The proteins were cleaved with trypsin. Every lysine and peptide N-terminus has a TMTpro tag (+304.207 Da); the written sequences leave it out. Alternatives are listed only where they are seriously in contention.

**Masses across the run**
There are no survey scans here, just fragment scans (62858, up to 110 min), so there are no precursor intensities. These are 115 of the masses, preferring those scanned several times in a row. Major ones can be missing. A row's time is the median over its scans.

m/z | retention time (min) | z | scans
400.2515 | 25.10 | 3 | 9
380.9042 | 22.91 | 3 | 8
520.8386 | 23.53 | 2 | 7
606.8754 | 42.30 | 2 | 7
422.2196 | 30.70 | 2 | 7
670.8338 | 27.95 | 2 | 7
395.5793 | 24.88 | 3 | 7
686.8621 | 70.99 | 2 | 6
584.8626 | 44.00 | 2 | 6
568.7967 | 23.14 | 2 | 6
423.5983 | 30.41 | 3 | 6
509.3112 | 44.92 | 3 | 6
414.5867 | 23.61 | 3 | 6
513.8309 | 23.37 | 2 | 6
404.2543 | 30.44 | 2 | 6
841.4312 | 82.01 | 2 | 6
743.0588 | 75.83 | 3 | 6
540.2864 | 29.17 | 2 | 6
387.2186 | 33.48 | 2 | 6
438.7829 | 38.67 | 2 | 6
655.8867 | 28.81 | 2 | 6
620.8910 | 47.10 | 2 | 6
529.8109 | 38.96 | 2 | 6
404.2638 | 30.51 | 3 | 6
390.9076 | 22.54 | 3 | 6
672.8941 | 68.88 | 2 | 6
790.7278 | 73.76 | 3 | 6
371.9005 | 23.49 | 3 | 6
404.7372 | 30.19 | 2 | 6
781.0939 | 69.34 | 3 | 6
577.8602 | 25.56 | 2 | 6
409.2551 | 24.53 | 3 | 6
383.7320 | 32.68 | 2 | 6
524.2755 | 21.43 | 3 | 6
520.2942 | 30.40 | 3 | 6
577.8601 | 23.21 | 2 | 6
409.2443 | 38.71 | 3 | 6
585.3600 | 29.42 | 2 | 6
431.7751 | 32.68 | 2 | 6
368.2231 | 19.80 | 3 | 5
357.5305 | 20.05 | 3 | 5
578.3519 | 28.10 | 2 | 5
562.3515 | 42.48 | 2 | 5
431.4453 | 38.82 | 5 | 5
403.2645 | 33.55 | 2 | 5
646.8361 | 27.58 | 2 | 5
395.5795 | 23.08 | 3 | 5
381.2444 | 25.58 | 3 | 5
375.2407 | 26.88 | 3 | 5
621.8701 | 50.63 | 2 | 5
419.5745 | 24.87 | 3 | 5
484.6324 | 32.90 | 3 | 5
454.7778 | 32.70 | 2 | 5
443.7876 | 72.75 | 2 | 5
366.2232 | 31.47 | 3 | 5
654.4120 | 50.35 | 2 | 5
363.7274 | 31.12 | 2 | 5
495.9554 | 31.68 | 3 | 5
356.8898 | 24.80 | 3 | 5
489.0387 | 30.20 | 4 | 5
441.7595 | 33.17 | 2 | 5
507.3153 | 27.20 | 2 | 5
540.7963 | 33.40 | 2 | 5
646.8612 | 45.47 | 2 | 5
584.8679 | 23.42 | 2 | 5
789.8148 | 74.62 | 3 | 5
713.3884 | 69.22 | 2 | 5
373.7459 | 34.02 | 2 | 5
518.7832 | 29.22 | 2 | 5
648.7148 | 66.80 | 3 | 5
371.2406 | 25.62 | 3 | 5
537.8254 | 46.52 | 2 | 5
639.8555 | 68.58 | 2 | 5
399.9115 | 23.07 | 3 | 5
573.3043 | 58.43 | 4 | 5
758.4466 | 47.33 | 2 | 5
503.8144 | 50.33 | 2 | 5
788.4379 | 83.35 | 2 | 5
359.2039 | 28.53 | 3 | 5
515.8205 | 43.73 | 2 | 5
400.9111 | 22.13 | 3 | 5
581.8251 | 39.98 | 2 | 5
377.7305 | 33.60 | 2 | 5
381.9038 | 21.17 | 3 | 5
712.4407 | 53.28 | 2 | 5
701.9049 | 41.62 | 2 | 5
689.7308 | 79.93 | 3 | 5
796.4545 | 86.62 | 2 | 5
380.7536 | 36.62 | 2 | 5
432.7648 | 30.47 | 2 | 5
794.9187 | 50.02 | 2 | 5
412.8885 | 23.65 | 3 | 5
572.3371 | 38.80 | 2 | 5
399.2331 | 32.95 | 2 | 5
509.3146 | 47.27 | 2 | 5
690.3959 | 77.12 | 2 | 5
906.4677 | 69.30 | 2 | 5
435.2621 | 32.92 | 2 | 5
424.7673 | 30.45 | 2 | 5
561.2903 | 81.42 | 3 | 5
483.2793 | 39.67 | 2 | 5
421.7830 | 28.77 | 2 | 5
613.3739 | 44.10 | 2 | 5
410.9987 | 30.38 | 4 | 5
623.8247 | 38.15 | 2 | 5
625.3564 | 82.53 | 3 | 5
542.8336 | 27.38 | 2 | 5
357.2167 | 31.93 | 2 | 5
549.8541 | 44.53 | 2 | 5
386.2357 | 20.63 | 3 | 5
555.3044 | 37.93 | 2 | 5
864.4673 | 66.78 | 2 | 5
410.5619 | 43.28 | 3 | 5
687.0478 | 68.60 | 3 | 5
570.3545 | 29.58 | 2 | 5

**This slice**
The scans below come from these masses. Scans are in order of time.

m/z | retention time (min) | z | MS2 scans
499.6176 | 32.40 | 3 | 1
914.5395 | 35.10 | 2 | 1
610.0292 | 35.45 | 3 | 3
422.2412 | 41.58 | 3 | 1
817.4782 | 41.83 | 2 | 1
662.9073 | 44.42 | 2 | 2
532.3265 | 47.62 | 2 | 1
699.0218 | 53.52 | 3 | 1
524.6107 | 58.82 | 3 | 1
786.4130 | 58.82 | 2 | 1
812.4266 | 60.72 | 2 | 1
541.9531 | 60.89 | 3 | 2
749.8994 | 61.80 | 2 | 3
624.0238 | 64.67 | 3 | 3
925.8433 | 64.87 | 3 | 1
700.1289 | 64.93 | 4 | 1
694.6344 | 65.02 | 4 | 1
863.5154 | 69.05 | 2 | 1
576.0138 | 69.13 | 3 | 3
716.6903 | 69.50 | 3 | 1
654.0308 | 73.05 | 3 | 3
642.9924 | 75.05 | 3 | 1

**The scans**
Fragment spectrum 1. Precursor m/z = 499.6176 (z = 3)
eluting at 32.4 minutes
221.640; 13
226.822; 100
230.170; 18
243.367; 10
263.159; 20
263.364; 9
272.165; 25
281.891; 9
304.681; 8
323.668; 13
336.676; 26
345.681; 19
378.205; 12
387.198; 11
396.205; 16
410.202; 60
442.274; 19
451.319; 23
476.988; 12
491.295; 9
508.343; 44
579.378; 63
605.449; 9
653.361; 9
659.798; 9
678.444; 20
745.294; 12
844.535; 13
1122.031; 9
Interpreted peaks:
* 451.319 = y1
* 508.343 = y2
* 579.378 = y3
* 678.444 = y4
* 442.274 = b1
* 221.640 = b1++
* 272.165 = b2++
* 345.681 = b3++
* 410.202 = b4++
* 263.159 = b2-H2O++
* 336.676 = b3-H2O++
Assignment: HTM[+15.9949]EVAGK
Match probability: 99%

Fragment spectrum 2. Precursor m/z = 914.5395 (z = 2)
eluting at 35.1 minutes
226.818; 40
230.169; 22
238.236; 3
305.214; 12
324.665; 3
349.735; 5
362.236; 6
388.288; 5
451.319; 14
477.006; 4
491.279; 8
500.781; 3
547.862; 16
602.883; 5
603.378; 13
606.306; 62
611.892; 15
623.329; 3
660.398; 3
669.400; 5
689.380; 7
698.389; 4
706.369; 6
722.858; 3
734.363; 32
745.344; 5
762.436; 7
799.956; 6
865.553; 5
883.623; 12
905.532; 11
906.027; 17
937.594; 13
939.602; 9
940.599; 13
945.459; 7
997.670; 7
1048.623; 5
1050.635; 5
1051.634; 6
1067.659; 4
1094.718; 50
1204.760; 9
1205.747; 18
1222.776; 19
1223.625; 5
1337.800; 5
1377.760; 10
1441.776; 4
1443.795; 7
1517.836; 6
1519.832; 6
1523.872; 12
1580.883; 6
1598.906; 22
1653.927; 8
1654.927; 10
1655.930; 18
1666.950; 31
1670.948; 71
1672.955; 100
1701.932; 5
Interpreted peaks:
* 451.319 = y1
* 883.623 = y2
* 997.670 = y3
* 1094.718 = y4
* 547.862 = y4++
* 1222.776 = y5
* 611.892 = y5++
* 1337.800 = y6
* 669.400 = y6++
* 362.236 = b1
* 491.279 = b2
* 606.306 = b3
* 734.363 = b4
* 945.459 = b6
* 1377.760 = b7
* 689.380 = b7++
* 1205.747 = y5-NH3
* 603.378 = y5-NH3++
* 660.398 = y6-H2O++
* 706.369 = a4
* 905.532 = precursor-H2O++
* 906.027 = precursor-NH3++
* 305.214 = intact tag
Assignment: GEDQPNKK
Match probability: 99%

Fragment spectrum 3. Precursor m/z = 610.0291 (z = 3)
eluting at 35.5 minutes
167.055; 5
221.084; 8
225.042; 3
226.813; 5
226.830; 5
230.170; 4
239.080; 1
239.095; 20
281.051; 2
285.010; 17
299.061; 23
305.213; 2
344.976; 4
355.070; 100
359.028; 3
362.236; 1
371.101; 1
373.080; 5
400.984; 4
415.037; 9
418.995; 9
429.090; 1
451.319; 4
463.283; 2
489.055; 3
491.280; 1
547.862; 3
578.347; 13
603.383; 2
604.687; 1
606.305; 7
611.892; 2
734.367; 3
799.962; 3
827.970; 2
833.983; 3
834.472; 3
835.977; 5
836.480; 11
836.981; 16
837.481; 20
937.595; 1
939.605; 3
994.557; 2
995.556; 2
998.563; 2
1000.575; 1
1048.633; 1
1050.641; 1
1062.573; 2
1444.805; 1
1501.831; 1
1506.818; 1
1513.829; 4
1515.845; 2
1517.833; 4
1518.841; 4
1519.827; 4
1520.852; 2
The same neutral mass as scan 2, at another charge and at about the same time. Shared peaks include that scan's b1, b2, b3, b4, y1, y4++ and y5++.
Interpreted peaks:
* 451.319 = y1
* 547.862 = y4++
* 611.892 = y5++
* 362.236 = b1
* 491.280 = b2
* 606.305 = b3
* 734.367 = b4
* 603.383 = y5-NH3++
* 463.283 = a2
* 305.213 = intact tag
Assignment: GEDQPNKK
Match probability: 90%

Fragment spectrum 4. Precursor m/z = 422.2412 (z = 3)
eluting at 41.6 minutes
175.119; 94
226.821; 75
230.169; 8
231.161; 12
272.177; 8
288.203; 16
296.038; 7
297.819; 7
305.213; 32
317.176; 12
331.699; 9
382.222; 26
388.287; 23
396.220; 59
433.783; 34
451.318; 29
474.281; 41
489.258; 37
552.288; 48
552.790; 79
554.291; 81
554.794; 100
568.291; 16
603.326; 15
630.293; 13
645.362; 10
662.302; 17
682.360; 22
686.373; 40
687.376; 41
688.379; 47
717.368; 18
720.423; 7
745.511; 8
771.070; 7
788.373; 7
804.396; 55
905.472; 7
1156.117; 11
Interpreted peaks:
* 175.119 = y1
* 288.203 = y2
* 474.281 = y3
* 603.326 = y4
* 717.368 = y6
* 804.396 = y7
* 231.161 = b1++
* 331.699 = b4++
* 396.220 = b5++
* 489.258 = b6++
* 645.362 = b4-NH3
* 305.213 = intact tag
Assignment: RSGGEWLR
Match probability: 99%

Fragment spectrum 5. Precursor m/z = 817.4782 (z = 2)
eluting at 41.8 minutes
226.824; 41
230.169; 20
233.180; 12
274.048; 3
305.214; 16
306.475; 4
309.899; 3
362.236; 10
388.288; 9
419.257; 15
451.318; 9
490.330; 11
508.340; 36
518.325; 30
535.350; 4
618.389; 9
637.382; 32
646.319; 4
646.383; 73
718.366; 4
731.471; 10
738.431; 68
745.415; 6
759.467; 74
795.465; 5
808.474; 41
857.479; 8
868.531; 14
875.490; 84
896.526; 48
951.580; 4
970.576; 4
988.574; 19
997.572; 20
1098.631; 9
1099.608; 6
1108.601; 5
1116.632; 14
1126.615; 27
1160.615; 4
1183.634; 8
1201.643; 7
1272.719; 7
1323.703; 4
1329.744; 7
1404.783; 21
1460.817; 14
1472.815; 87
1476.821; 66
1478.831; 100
Interpreted peaks:
* 451.318 = y1
* 508.340 = y2
* 637.382 = y3
* 738.431 = y4
* 875.490 = y5
* 988.574 = y6
* 1116.632 = y7
* 1272.719 = y9
* 362.236 = b1
* 419.257 = b2
* 518.325 = b3
* 646.383 = b4
* 759.467 = b5
* 896.526 = b6
* 997.572 = b7
* 1126.615 = b8
* 1183.634 = b9
* 857.479 = y5-H2O
* 1099.608 = y7-NH3
* 1108.601 = b8-H2O
* 490.330 = a3
* 618.389 = a4
* 731.471 = a5
* 868.531 = a6
* 808.474 = precursor-H2O++
* 305.214 = intact tag
Assignment: GGVQIHTEGK
Match probability: 99%

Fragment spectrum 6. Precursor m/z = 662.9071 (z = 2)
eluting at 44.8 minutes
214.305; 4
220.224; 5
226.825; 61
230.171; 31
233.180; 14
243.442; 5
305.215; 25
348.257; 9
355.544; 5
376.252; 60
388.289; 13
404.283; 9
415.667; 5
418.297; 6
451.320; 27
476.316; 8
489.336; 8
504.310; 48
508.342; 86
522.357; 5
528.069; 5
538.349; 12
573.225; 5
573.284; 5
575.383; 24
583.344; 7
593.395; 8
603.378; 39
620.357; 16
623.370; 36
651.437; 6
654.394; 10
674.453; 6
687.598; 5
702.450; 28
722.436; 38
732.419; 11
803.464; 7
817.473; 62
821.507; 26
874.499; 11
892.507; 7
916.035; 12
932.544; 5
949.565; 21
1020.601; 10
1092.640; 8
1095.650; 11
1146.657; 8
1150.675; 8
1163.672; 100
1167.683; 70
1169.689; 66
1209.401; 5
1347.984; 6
Interpreted peaks:
* 451.320 = y1
* 508.342 = y2
* 623.370 = y3
* 722.436 = y4
* 821.507 = y5
* 949.565 = y6
* 376.252 = b1
* 504.310 = b2
* 603.378 = b3
* 702.450 = b4
* 817.473 = b5
* 874.499 = b6
* 932.544 = y6-NH3
* 348.257 = a1
* 476.316 = a2
* 575.383 = a3
* 674.453 = a4
* 654.394 = precursor-NH3++
* 305.215 = intact tag
Assignment: AQVVN[+0.9840]GK
Match probability: 99%

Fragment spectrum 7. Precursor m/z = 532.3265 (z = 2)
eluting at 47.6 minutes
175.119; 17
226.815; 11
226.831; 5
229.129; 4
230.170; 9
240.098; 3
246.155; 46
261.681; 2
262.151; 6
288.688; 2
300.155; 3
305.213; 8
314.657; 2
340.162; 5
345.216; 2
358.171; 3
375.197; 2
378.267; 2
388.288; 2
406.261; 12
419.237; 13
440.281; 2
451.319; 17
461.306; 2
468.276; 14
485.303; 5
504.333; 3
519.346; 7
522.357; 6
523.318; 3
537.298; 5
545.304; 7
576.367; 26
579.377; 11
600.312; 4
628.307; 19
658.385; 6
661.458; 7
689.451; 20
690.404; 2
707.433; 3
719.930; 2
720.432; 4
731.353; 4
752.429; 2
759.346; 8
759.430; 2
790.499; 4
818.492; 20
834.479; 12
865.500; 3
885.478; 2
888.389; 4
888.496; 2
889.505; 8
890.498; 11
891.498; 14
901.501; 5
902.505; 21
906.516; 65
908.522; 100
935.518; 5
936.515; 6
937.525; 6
Interpreted peaks:
* 175.119 = y1
* 246.155 = y2
* 375.197 = y3
* 545.304 = y5
* 658.385 = y6
* 406.261 = b1
* 519.346 = b2
* 576.367 = b3
* 689.451 = b4
* 818.492 = b5
* 229.129 = y2-NH3
* 358.171 = y3-NH3
* 378.267 = a1
* 661.458 = a4
* 790.499 = a5
* 523.318 = precursor-H2O++
* 300.155 = int(GIE)
* 305.213 = intact tag
Assignment: TIGIEAR
Match probability: 99%

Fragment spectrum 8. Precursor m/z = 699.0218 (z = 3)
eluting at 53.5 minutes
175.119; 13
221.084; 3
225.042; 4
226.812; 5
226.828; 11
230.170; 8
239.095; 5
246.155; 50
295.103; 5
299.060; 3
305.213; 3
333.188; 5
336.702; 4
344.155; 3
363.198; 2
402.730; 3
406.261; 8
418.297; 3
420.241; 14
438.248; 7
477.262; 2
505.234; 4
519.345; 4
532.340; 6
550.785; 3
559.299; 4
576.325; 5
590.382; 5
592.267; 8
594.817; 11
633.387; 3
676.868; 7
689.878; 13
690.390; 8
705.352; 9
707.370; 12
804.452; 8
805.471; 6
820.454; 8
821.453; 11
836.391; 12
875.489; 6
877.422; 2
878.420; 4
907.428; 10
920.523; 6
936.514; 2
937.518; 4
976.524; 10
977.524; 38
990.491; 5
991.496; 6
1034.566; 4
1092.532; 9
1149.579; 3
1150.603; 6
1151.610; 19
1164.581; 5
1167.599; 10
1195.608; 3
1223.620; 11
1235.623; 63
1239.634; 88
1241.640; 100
Interpreted peaks:
* 175.119 = y1
* 246.155 = y2
* 333.188 = y3
* 505.234 = y5
* 592.267 = y6
* 705.352 = y7
* 836.391 = y8
* 907.428 = y9
* 418.297 = b1
* 532.340 = b2
* 633.387 = b3
* 804.452 = b5
* 875.489 = b6
* 344.155 = int(TGNA)
* 305.213 = intact tag
Assignment: LNTGNAQNAAMLSGDSAR
Match probability: 99%
Likely interfering peptide: TIASQMVDAR, charge 2, m/z 698.38; its peaks: b2 519.345, b3 590.382, b5 805.471, y8 877.422, b6 936.514, b8 1150.603

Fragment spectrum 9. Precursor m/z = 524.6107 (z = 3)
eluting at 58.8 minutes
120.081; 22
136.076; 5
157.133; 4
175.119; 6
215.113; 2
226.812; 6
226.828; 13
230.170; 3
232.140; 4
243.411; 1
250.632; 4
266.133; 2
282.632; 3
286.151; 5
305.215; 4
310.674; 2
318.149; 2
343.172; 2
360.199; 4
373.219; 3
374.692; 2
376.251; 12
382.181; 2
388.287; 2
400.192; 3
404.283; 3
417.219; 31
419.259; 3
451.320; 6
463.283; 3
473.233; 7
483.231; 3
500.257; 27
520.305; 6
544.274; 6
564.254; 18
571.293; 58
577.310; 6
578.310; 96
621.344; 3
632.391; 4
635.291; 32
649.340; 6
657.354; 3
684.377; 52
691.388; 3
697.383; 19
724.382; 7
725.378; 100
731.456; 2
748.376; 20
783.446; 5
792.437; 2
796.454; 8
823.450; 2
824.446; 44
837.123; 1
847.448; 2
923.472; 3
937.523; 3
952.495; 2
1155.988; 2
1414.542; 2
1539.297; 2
Interpreted peaks:
* 175.119 = y1
* 232.140 = y2
* 360.199 = y3
* 417.219 = y4
* 564.254 = y5
* 282.632 = y5++
* 635.291 = y6
* 318.149 = y6++
* 748.376 = y7
* 374.692 = y7++
* 847.448 = y8
* 376.251 = b1
* 463.283 = b2
* 578.310 = b3
* 725.378 = b4
* 824.446 = b5
* 937.523 = b6
* 215.113 = y2-NH3
* 343.172 = y3-NH3
* 400.192 = y4-NH3
* 500.257 = y5-CH4SO
* 250.632 = y5-CH4SO++
* 571.293 = y6-CH4SO
* 286.151 = y6-CH4SO++
* 684.377 = y7-CH4SO
* 783.446 = y8-CH4SO
* 697.383 = a4
* 796.454 = a5
* 120.081 = imm. F
* 305.215 = intact tag
Assignment: ASDFVLAM[+15.9949]GQGR
Match probability: 99%

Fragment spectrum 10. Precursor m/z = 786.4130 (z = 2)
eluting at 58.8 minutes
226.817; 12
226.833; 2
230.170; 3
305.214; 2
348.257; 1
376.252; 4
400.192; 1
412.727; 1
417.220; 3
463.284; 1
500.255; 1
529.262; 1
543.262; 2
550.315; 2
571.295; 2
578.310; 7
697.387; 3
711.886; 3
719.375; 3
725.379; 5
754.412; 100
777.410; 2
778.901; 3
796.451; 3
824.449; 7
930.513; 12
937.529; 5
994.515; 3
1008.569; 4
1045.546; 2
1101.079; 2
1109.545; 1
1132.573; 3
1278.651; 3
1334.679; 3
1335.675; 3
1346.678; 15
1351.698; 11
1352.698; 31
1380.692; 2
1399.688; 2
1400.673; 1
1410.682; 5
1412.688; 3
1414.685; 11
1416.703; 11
Same neutral mass as scan 9, in a different charge state and at about the same time. Shared peaks include that scan's b1, b2, b3, b4, b5, b6 and y4.
Interpreted peaks:
* 417.220 = y4
* 994.515 = y9
* 1109.545 = y10
* 376.252 = b1
* 463.284 = b2
* 578.310 = b3
* 725.379 = b4
* 824.449 = b5
* 937.529 = b6
* 1008.569 = b7
* 400.192 = y4-NH3
* 500.255 = y5-CH4SO
* 571.295 = y6-CH4SO
* 930.513 = y9-CH4SO
* 1045.546 = y10-CH4SO
* 1132.573 = y11-CH4SO
* 1380.692 = b11-NH3
* 348.257 = a1
* 550.315 = a3
* 697.387 = a4
* 796.451 = a5
* 754.412 = precursor-CH4SO++
* 777.410 = precursor-H2O++
* 305.214 = intact tag
Assignment: ASDFVLAM[+15.9949]GQGR
Match probability: 99%

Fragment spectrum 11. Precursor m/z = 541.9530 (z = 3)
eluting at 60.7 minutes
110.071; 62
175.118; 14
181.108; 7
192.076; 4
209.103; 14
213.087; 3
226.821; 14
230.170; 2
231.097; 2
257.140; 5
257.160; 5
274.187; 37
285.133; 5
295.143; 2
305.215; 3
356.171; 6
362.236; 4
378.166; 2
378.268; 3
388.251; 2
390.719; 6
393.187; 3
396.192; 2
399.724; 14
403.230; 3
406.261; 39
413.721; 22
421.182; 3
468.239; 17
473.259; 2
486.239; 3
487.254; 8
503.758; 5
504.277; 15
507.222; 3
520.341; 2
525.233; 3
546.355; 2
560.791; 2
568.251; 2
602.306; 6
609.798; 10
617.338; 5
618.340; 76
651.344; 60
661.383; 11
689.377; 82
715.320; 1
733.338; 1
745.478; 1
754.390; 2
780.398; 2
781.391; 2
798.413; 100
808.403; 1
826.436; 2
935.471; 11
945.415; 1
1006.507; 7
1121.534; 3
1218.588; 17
Interpreted peaks:
* 175.118 = y1
* 274.187 = y2
* 403.230 = y3
* 504.277 = y4
* 651.344 = y5
* 798.413 = y6
* 935.471 = y7
* 468.239 = y7++
* 1006.507 = y8
* 503.758 = y8++
* 1121.534 = y9
* 1218.588 = y10
* 609.798 = y10++
* 406.261 = b1
* 618.340 = b3
* 689.377 = b4
* 826.436 = b5
* 413.721 = b5++
* 487.254 = b6++
* 560.791 = b7++
* 257.160 = y2-NH3
* 780.398 = y6-H2O
* 781.391 = y6-NH3
* 602.306 = b8-H2O++
* 378.268 = a1
* 661.383 = a4
* 181.108 = int(AH-CO)
* 209.103 = int(AH)
* 213.087 = int(PD)
* 231.097 = int(TE)
* 257.140 = int(HF-CO)
* 285.133 = int(HF)
* 295.143 = int(FF)
* 356.171 = int(AHF)
* 378.166 = int(FTE)
* 396.192 = int(FFT)
* 421.182 = int(PDAH)
* 525.233 = int(FFTE)
* 568.251 = int(PDAHF)
* 715.320 = int(PDAHFF)
* 110.071 = imm. H
* 305.215 = intact tag
Assignment: TPDAHFFTEVR
Match probability: 99%

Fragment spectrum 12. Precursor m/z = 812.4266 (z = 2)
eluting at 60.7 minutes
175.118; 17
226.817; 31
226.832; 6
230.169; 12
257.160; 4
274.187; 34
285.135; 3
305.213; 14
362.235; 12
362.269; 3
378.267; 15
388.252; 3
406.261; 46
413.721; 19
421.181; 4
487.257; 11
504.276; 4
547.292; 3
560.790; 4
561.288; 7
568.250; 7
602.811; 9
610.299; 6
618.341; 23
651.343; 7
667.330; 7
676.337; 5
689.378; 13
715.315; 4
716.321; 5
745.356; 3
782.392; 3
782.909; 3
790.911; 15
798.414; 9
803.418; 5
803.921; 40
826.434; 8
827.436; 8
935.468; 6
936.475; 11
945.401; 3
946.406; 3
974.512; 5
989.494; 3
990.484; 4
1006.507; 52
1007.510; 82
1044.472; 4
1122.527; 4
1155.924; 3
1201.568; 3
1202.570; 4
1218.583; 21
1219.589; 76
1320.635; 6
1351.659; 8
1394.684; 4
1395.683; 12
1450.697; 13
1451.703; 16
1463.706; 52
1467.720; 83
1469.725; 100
The same neutral mass as scan 11, at another charge and at about the same time. Recurring here: that scan's y1, y2, y4, y5, y6, y7, y8 and y10.
Interpreted peaks:
* 175.118 = y1
* 274.187 = y2
* 504.276 = y4
* 651.343 = y5
* 798.414 = y6
* 935.468 = y7
* 1006.507 = y8
* 1218.583 = y10
* 406.261 = b1
* 618.341 = b3
* 689.378 = b4
* 826.434 = b5
* 413.721 = b5++
* 487.257 = b6++
* 560.790 = b7++
* 257.160 = y2-NH3
* 1201.568 = y10-NH3
* 378.267 = a1
* 803.418 = precursor-H2O++
* 421.181 = int(PDAH)
* 568.250 = int(PDAHF)
* 715.315 = int(PDAHFF)
* 305.213 = intact tag
* 827.436 = b5 isotope
* 1202.570 = y10-NH3 isotope
Assignment: TPDAHFFTEVR
Match probability: 99%

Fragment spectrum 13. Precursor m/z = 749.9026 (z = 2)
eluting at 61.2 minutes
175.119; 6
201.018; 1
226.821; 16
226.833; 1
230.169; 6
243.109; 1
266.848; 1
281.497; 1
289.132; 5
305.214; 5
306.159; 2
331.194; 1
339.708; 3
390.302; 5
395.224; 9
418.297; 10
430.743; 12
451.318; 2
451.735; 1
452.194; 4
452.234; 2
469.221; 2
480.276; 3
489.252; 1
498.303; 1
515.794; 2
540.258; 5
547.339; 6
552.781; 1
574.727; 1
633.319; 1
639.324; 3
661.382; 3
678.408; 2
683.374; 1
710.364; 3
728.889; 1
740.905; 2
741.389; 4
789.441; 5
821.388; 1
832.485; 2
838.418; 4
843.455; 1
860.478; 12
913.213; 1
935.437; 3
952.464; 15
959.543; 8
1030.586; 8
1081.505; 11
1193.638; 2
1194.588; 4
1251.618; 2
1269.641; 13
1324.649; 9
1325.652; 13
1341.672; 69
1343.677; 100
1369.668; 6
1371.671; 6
Interpreted peaks:
* 175.119 = y1
* 306.159 = y2
* 469.221 = y3
* 540.258 = y4
* 639.324 = y5
* 710.364 = y6
* 838.418 = y7
* 952.464 = y8
* 1081.505 = y9
* 418.297 = b1
* 547.339 = b2
* 661.382 = b3
* 789.441 = b4
* 860.478 = b5
* 959.543 = b6
* 1030.586 = b7
* 1193.638 = b8
* 289.132 = y2-NH3
* 452.194 = y3-NH3
* 821.388 = y7-NH3
* 935.437 = y8-NH3
* 843.455 = b5-NH3
* 390.302 = a1
* 832.485 = a5
* 741.389 = precursor-NH3++
* 305.214 = intact tag
Assignment: LENQAVAYMR
Match probability: 99%

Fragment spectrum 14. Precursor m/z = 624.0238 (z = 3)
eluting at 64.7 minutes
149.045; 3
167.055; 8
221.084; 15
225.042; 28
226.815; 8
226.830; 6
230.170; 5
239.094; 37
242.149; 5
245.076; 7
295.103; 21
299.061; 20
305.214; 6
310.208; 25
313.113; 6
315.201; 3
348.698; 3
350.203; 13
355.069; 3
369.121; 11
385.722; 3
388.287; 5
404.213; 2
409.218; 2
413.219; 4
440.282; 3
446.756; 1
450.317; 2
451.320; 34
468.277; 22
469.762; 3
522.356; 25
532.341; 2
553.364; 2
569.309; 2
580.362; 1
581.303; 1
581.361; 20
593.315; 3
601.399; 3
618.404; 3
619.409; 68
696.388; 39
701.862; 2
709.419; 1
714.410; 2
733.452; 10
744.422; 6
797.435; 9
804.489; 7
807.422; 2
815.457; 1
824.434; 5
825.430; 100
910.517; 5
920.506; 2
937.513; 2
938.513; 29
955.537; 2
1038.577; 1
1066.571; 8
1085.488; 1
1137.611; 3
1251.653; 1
Interpreted peaks:
* 451.320 = y1
* 522.356 = y2
* 619.409 = y3
* 310.208 = y3++
* 733.452 = y4
* 804.489 = y5
* 468.277 = b1
* 581.361 = b2
* 696.388 = b3
* 825.430 = b4
* 938.513 = b5
* 1066.571 = b6
* 1137.611 = b7
* 1251.653 = b8
* 601.399 = y3-H2O
* 807.422 = b4-H2O
* 920.506 = b5-H2O
* 440.282 = a1
* 553.364 = a2
* 797.435 = a4
* 910.517 = a5
* 1038.577 = a6
* 242.149 = int(LQ)
* 245.076 = int(N[+0.9840]E)
* 305.214 = intact tag
Assignment: YIN[+0.9840]ELQANPAK
Match probability: 99%

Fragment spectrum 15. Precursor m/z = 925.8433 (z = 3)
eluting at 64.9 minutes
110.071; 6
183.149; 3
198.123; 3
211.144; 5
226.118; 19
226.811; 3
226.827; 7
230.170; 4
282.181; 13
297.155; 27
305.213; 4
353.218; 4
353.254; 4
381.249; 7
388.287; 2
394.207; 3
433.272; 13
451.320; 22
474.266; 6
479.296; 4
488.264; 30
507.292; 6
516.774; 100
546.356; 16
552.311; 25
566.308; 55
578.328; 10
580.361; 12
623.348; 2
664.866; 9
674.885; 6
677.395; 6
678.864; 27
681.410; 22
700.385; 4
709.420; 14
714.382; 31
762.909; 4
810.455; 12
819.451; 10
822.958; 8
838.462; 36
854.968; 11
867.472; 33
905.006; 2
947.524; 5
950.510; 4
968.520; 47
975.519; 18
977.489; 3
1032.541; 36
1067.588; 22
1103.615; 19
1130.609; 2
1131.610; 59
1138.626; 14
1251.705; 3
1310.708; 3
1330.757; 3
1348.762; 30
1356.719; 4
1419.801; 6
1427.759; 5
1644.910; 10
Interpreted peaks:
* 451.320 = y1
* 580.361 = y2
* 681.410 = y3
* 810.455 = y4
* 867.472 = y5
* 968.520 = y6
* 1067.588 = y7
* 1138.626 = y8
* 1251.705 = y9
* 1348.762 = y10
* 674.885 = y10++
* 1419.801 = y11
* 1644.910 = y13
* 822.958 = y13++
* 433.272 = b1
* 546.356 = b2
* 709.420 = b3
* 838.462 = b4
* 975.519 = b5
* 488.264 = b5++
* 1032.541 = b6
* 516.774 = b6++
* 1131.610 = b7
* 566.308 = b7++
* 1356.719 = b9
* 678.864 = b9++
* 1427.759 = b10
* 714.382 = b10++
* 762.909 = b11++
* 819.451 = b12++
* 854.968 = b13++
* 950.510 = y6-H2O
* 1330.757 = y10-H2O
* 947.524 = a5
* 1103.615 = a7
* 183.149 = int(PL-CO)
* 198.123 = int(PQ-CO)
* 211.144 = int(PL)
* 226.118 = int(PQ)
* 282.181 = int(APL)
* 297.155 = int(PQA)
* 353.218 = int(APLA)
* 381.249 = int(PLAV)
* 394.207 = int(PQAP)
* 507.292 = int(PQAPL)
* 578.328 = int(PQAPLA)
* 110.071 = imm. H
* 305.213 = intact tag
Assignment: QIYEHGVPQAPLAVTGETEK
Match probability: 99%

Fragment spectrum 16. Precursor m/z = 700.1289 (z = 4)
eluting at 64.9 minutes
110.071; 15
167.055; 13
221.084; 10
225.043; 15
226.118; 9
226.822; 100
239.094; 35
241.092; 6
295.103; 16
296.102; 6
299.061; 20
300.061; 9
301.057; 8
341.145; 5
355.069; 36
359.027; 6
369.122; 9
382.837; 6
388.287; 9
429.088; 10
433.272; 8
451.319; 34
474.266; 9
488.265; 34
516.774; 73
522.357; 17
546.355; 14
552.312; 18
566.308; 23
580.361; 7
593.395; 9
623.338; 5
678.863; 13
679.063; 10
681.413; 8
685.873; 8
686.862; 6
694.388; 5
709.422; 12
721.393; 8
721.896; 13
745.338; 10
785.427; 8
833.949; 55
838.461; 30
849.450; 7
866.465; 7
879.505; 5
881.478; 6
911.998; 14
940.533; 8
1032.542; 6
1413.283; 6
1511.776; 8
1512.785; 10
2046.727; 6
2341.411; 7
Compared with scan 15, the neutral mass is about 21.98 Da heavier. Shared peaks include scan 15's b5++, b6, b6++, b7++, b9++, y1, y2 and y3. Moved by the same mass, divided by the ion's charge: that scan's y10++ to 685.873, y13++ to 833.949.
Interpreted peaks:
* 451.319 = y1
* 580.361 = y2
* 681.413 = y3
* 685.873 = y10++
* 721.393 = y11++
* 785.427 = y12++
* 833.949 = y13++
* 911.998 = y15++
* 433.272 = b1
* 546.355 = b2
* 709.422 = b3
* 838.461 = b4
* 488.265 = b5++
* 1032.542 = b6
* 516.774 = b6++
* 566.308 = b7++
* 678.863 = b9++
* 226.118 = int(PQ)
* 110.071 = imm. H
* 721.896 = y11++ isotope
Assignment: QIYEHGVPQAPLAVTGETEK and a sodium ion in place of a proton (+21.982 Da), position not fixed by the fragments
Match probability: 90%

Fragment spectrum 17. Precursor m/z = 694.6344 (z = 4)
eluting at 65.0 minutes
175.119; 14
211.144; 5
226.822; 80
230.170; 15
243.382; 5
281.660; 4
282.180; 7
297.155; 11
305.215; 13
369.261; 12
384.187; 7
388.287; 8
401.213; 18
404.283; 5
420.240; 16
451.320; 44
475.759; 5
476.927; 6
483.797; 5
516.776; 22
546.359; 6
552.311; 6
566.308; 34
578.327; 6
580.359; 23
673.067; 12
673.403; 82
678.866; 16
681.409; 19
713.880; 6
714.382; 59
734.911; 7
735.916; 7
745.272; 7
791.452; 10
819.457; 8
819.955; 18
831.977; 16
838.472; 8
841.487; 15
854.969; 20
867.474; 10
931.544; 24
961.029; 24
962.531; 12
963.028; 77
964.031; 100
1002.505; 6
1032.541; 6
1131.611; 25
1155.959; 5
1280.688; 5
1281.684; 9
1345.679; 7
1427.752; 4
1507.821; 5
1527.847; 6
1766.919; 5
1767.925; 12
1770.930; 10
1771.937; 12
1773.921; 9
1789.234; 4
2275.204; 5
Same neutral mass as scan 15, in a different charge state and at about the same time. The peaks in common include that scan's b10, b10++, b12++, b13++, y1, y2, y3 and y5.
Interpreted peaks:
* 451.320 = y1
* 580.359 = y2
* 681.409 = y3
* 867.474 = y5
* 546.359 = b2
* 838.472 = b4
* 1032.541 = b6
* 516.776 = b6++
* 1131.611 = b7
* 566.308 = b7++
* 678.866 = b9++
* 1427.752 = b10
* 714.382 = b10++
* 819.457 = b12++
* 854.969 = b13++
* 475.759 = y6-H2O++
* 961.029 = y16-NH3++
* 282.180 = int(APL)
* 297.155 = int(PQA)
* 578.327 = int(PQAPLA)
* 305.215 = intact tag
Assignment: QIYEHGVPQAPLAVTGETEK
Match probability: 99%

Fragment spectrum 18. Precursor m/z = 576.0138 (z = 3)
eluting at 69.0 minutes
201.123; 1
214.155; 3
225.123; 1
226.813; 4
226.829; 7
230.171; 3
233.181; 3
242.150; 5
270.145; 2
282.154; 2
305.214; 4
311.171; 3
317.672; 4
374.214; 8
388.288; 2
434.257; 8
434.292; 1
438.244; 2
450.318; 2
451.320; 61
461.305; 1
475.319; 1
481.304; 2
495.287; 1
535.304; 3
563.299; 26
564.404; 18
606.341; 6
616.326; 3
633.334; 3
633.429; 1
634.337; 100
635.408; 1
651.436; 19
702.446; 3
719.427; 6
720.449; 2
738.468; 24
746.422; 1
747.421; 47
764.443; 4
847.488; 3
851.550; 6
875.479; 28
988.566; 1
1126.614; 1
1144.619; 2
Interpreted peaks:
* 451.320 = y1
* 564.404 = y2
* 651.436 = y3
* 738.468 = y4
* 851.550 = y5
* 434.257 = b1
* 563.299 = b2
* 634.337 = b3
* 747.421 = b4
* 875.479 = b5
* 988.566 = b6
* 434.292 = y1-NH3
* 633.429 = y3-H2O
* 481.304 = y6-H2O++
* 616.326 = b3-H2O
* 1144.619 = b8-H2O
* 535.304 = a2
* 606.341 = a3
* 719.427 = a4
* 847.488 = a5
* 201.123 = int(LS)
* 214.155 = int(LQ-CO)
* 242.150 = int(LQ)
* 305.214 = intact tag
Assignment: EEALQLSSIK
Match probability: 99%

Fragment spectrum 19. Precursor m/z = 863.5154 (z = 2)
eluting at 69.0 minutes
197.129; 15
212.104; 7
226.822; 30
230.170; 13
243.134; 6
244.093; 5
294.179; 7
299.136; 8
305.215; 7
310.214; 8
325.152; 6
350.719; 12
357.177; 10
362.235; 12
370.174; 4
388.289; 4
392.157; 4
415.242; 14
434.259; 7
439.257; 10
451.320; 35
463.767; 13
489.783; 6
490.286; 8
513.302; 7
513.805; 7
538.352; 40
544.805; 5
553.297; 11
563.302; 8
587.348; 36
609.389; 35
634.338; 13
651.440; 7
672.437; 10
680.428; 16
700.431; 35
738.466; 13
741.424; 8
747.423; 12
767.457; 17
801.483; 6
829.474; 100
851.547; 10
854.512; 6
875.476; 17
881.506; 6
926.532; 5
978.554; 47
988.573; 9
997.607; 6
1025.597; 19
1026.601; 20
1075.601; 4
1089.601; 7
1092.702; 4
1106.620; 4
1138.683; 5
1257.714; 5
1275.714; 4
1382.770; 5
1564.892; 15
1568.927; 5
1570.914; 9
Same neutral mass as scan 18, at another charge and at about the same time. Shared peaks include that scan's b3, b4, b5, b6, y1, y3, y4 and y5.
Interpreted peaks:
* 451.320 = y1
* 651.440 = y3
* 738.466 = y4
* 851.547 = y5
* 1092.702 = y7
* 434.259 = b1
* 563.302 = b2
* 634.338 = b3
* 747.423 = b4
* 875.476 = b5
* 988.573 = b6
* 1075.601 = b7
* 1275.714 = b9
* 1257.714 = b9-H2O
* 854.512 = precursor-H2O++
* 305.215 = intact tag
Assignment: EEALQLSSIK
Match probability: 95%
Likely interfering peptide: GPQIEPVLENVQPNSAASK, charge 3, m/z 862.82; its peaks: y2 538.352, b3 587.348, y3 609.389, y4 680.428, b4 700.431, y5 767.457, b5 829.474, y6 881.506, b6 926.532, y7 978.554, b7 1025.597, y8 1106.620, b8 1138.683

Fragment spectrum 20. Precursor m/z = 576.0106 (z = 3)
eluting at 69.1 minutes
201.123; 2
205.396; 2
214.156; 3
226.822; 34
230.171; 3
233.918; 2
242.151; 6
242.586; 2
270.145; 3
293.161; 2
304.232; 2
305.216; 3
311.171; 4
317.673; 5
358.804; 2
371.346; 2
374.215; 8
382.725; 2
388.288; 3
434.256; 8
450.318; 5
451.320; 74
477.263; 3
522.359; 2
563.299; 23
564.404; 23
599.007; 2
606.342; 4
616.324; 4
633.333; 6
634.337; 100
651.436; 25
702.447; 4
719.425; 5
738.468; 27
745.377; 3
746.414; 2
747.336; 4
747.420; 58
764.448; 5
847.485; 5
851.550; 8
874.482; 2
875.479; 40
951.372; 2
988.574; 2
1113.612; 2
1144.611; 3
The same neutral mass as scan 19, in a different charge state and at about the same time. Shared peaks include that scan's b2, b3, b4, b5, y1, y3, y4 and y5.
Interpreted peaks:
* 451.320 = y1
* 564.404 = y2
* 651.436 = y3
* 738.468 = y4
* 851.550 = y5
* 434.256 = b1
* 563.299 = b2
* 634.337 = b3
* 747.420 = b4
* 875.479 = b5
* 616.324 = b3-H2O
* 1144.611 = b8-H2O
* 606.342 = a3
* 719.425 = a4
* 847.485 = a5
* 201.123 = int(LS)
* 214.156 = int(LQ-CO)
* 242.151 = int(LQ)
* 305.216 = intact tag
Assignment: EEALQLSSIK
Match probability: 99%

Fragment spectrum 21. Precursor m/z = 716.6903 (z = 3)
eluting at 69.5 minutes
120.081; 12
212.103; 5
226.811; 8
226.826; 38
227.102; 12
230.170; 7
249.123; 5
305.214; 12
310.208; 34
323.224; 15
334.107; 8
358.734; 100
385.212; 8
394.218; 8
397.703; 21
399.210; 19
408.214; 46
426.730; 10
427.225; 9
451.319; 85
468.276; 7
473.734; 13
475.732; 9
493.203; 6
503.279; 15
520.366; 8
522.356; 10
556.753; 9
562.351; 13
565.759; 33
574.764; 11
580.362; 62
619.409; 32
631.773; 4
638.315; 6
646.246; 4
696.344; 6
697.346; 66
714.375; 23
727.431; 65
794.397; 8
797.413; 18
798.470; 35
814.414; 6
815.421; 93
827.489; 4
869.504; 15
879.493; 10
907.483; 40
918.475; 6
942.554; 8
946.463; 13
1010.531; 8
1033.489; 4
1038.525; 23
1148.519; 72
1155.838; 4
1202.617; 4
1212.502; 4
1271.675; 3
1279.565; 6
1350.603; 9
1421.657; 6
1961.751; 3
Interpreted peaks:
* 451.319 = y1
* 580.362 = y2
* 727.431 = y3
* 798.470 = y4
* 869.504 = y5
* 1202.617 = y8
* 503.279 = b2
* 714.375 = b4
* 815.421 = b5
* 946.463 = b6
* 1033.489 = b7
* 1148.519 = b8
* 1279.565 = b9
* 1350.603 = b10
* 1421.657 = b11
* 562.351 = y2-H2O
* 697.346 = b4-NH3
* 797.413 = b5-H2O
* 212.103 = int(PN)
* 334.107 = int(MSD)
* 646.246 = int(PNTMSD)
* 120.081 = imm. F
* 305.214 = intact tag
Assignment: Q[-17.0265]SPNTMSDMAAFEK
Match probability: 65%
Runners-up: QSPN[-17.0265]TMSDMAAFEK (5%)
The peaks do not settle the modification site.

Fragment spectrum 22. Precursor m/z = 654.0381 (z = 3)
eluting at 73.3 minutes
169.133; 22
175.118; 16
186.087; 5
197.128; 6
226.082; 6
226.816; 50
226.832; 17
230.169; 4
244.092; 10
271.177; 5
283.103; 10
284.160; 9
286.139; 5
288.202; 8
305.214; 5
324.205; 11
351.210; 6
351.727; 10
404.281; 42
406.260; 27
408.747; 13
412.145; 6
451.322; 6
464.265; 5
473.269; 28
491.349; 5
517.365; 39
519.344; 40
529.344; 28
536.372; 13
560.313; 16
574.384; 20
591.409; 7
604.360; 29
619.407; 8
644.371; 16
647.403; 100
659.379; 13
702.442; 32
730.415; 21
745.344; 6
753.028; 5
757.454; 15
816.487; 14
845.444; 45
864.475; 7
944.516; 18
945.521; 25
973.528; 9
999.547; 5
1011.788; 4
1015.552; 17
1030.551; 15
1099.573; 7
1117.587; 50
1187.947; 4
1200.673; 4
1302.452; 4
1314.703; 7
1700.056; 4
Interpreted peaks:
* 175.118 = y1
* 288.202 = y2
* 529.344 = y4
* 644.371 = y5
* 757.454 = y6
* 973.528 = y8
* 1030.551 = y9
* 1117.587 = y10
* 406.260 = b1
* 519.344 = b2
* 647.403 = b3
* 271.177 = y2-NH3
* 1099.573 = y10-H2O
* 491.349 = a2
* 619.407 = a3
* 284.160 = int(PVS)
* 305.214 = intact tag
Assignment: TLQPVSGSEIDLQLR
Match probability: 99%
Likely interfering peptide: VIGQNEAVDAVSNAIR, charge 3, m/z 654.03; its peaks: b2 517.365, y5 560.313, b3 574.384, y6 659.379, b4 702.442, y7 730.415, b5 816.487, y8 845.444, y9 944.516, y10 1015.552

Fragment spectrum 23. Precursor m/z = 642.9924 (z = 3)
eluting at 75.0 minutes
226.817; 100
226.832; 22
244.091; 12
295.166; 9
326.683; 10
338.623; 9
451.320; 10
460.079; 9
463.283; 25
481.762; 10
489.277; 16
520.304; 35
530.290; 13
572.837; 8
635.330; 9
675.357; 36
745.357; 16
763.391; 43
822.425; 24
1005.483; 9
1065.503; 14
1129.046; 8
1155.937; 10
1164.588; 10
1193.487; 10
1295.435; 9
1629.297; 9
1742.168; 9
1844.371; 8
Interpreted peaks:
* 489.277 = y4
* 675.357 = y5
* 822.425 = y6
* 1065.503 = y8
* 1164.588 = y9
* 463.283 = b2
* 520.304 = b3
* 763.391 = b5
Assignment: SAGNEVDQFWSNIR
Match probability: 99%

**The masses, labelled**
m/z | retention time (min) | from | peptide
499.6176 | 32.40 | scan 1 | HTM[+15.9949]EVAGK
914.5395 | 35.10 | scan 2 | GEDQPNKK
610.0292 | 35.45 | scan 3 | GEDQPNKK
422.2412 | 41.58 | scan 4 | RSGGEWLR
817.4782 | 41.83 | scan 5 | GGVQIHTEGK
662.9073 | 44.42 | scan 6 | AQVVN[+0.9840]GK
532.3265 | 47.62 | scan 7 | TIGIEAR
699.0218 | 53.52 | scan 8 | LNTGNAQNAAMLSGDSAR
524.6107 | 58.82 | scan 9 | ASDFVLAM[+15.9949]GQGR
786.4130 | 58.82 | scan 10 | ASDFVLAM[+15.9949]GQGR
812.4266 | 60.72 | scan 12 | TPDAHFFTEVR
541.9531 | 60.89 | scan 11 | TPDAHFFTEVR
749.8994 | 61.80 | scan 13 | LENQAVAYMR
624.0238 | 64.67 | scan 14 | YIN[+0.9840]ELQANPAK
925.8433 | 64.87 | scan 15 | QIYEHGVPQAPLAVTGETEK
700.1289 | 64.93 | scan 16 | QIYEHGVPQAPLAVTGETEK with a sodium ion in place of a proton (+21.982 Da) (unlocalised)
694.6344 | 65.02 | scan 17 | QIYEHGVPQAPLAVTGETEK
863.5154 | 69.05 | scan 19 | EEALQLSSIK
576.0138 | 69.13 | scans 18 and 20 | EEALQLSSIK
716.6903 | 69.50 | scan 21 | Q[-17.0265]SPNTMSDMAAFEK (uncertain)
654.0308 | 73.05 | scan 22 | TLQPVSGSEIDLQLR
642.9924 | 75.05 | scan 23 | SAGNEVDQFWSNIR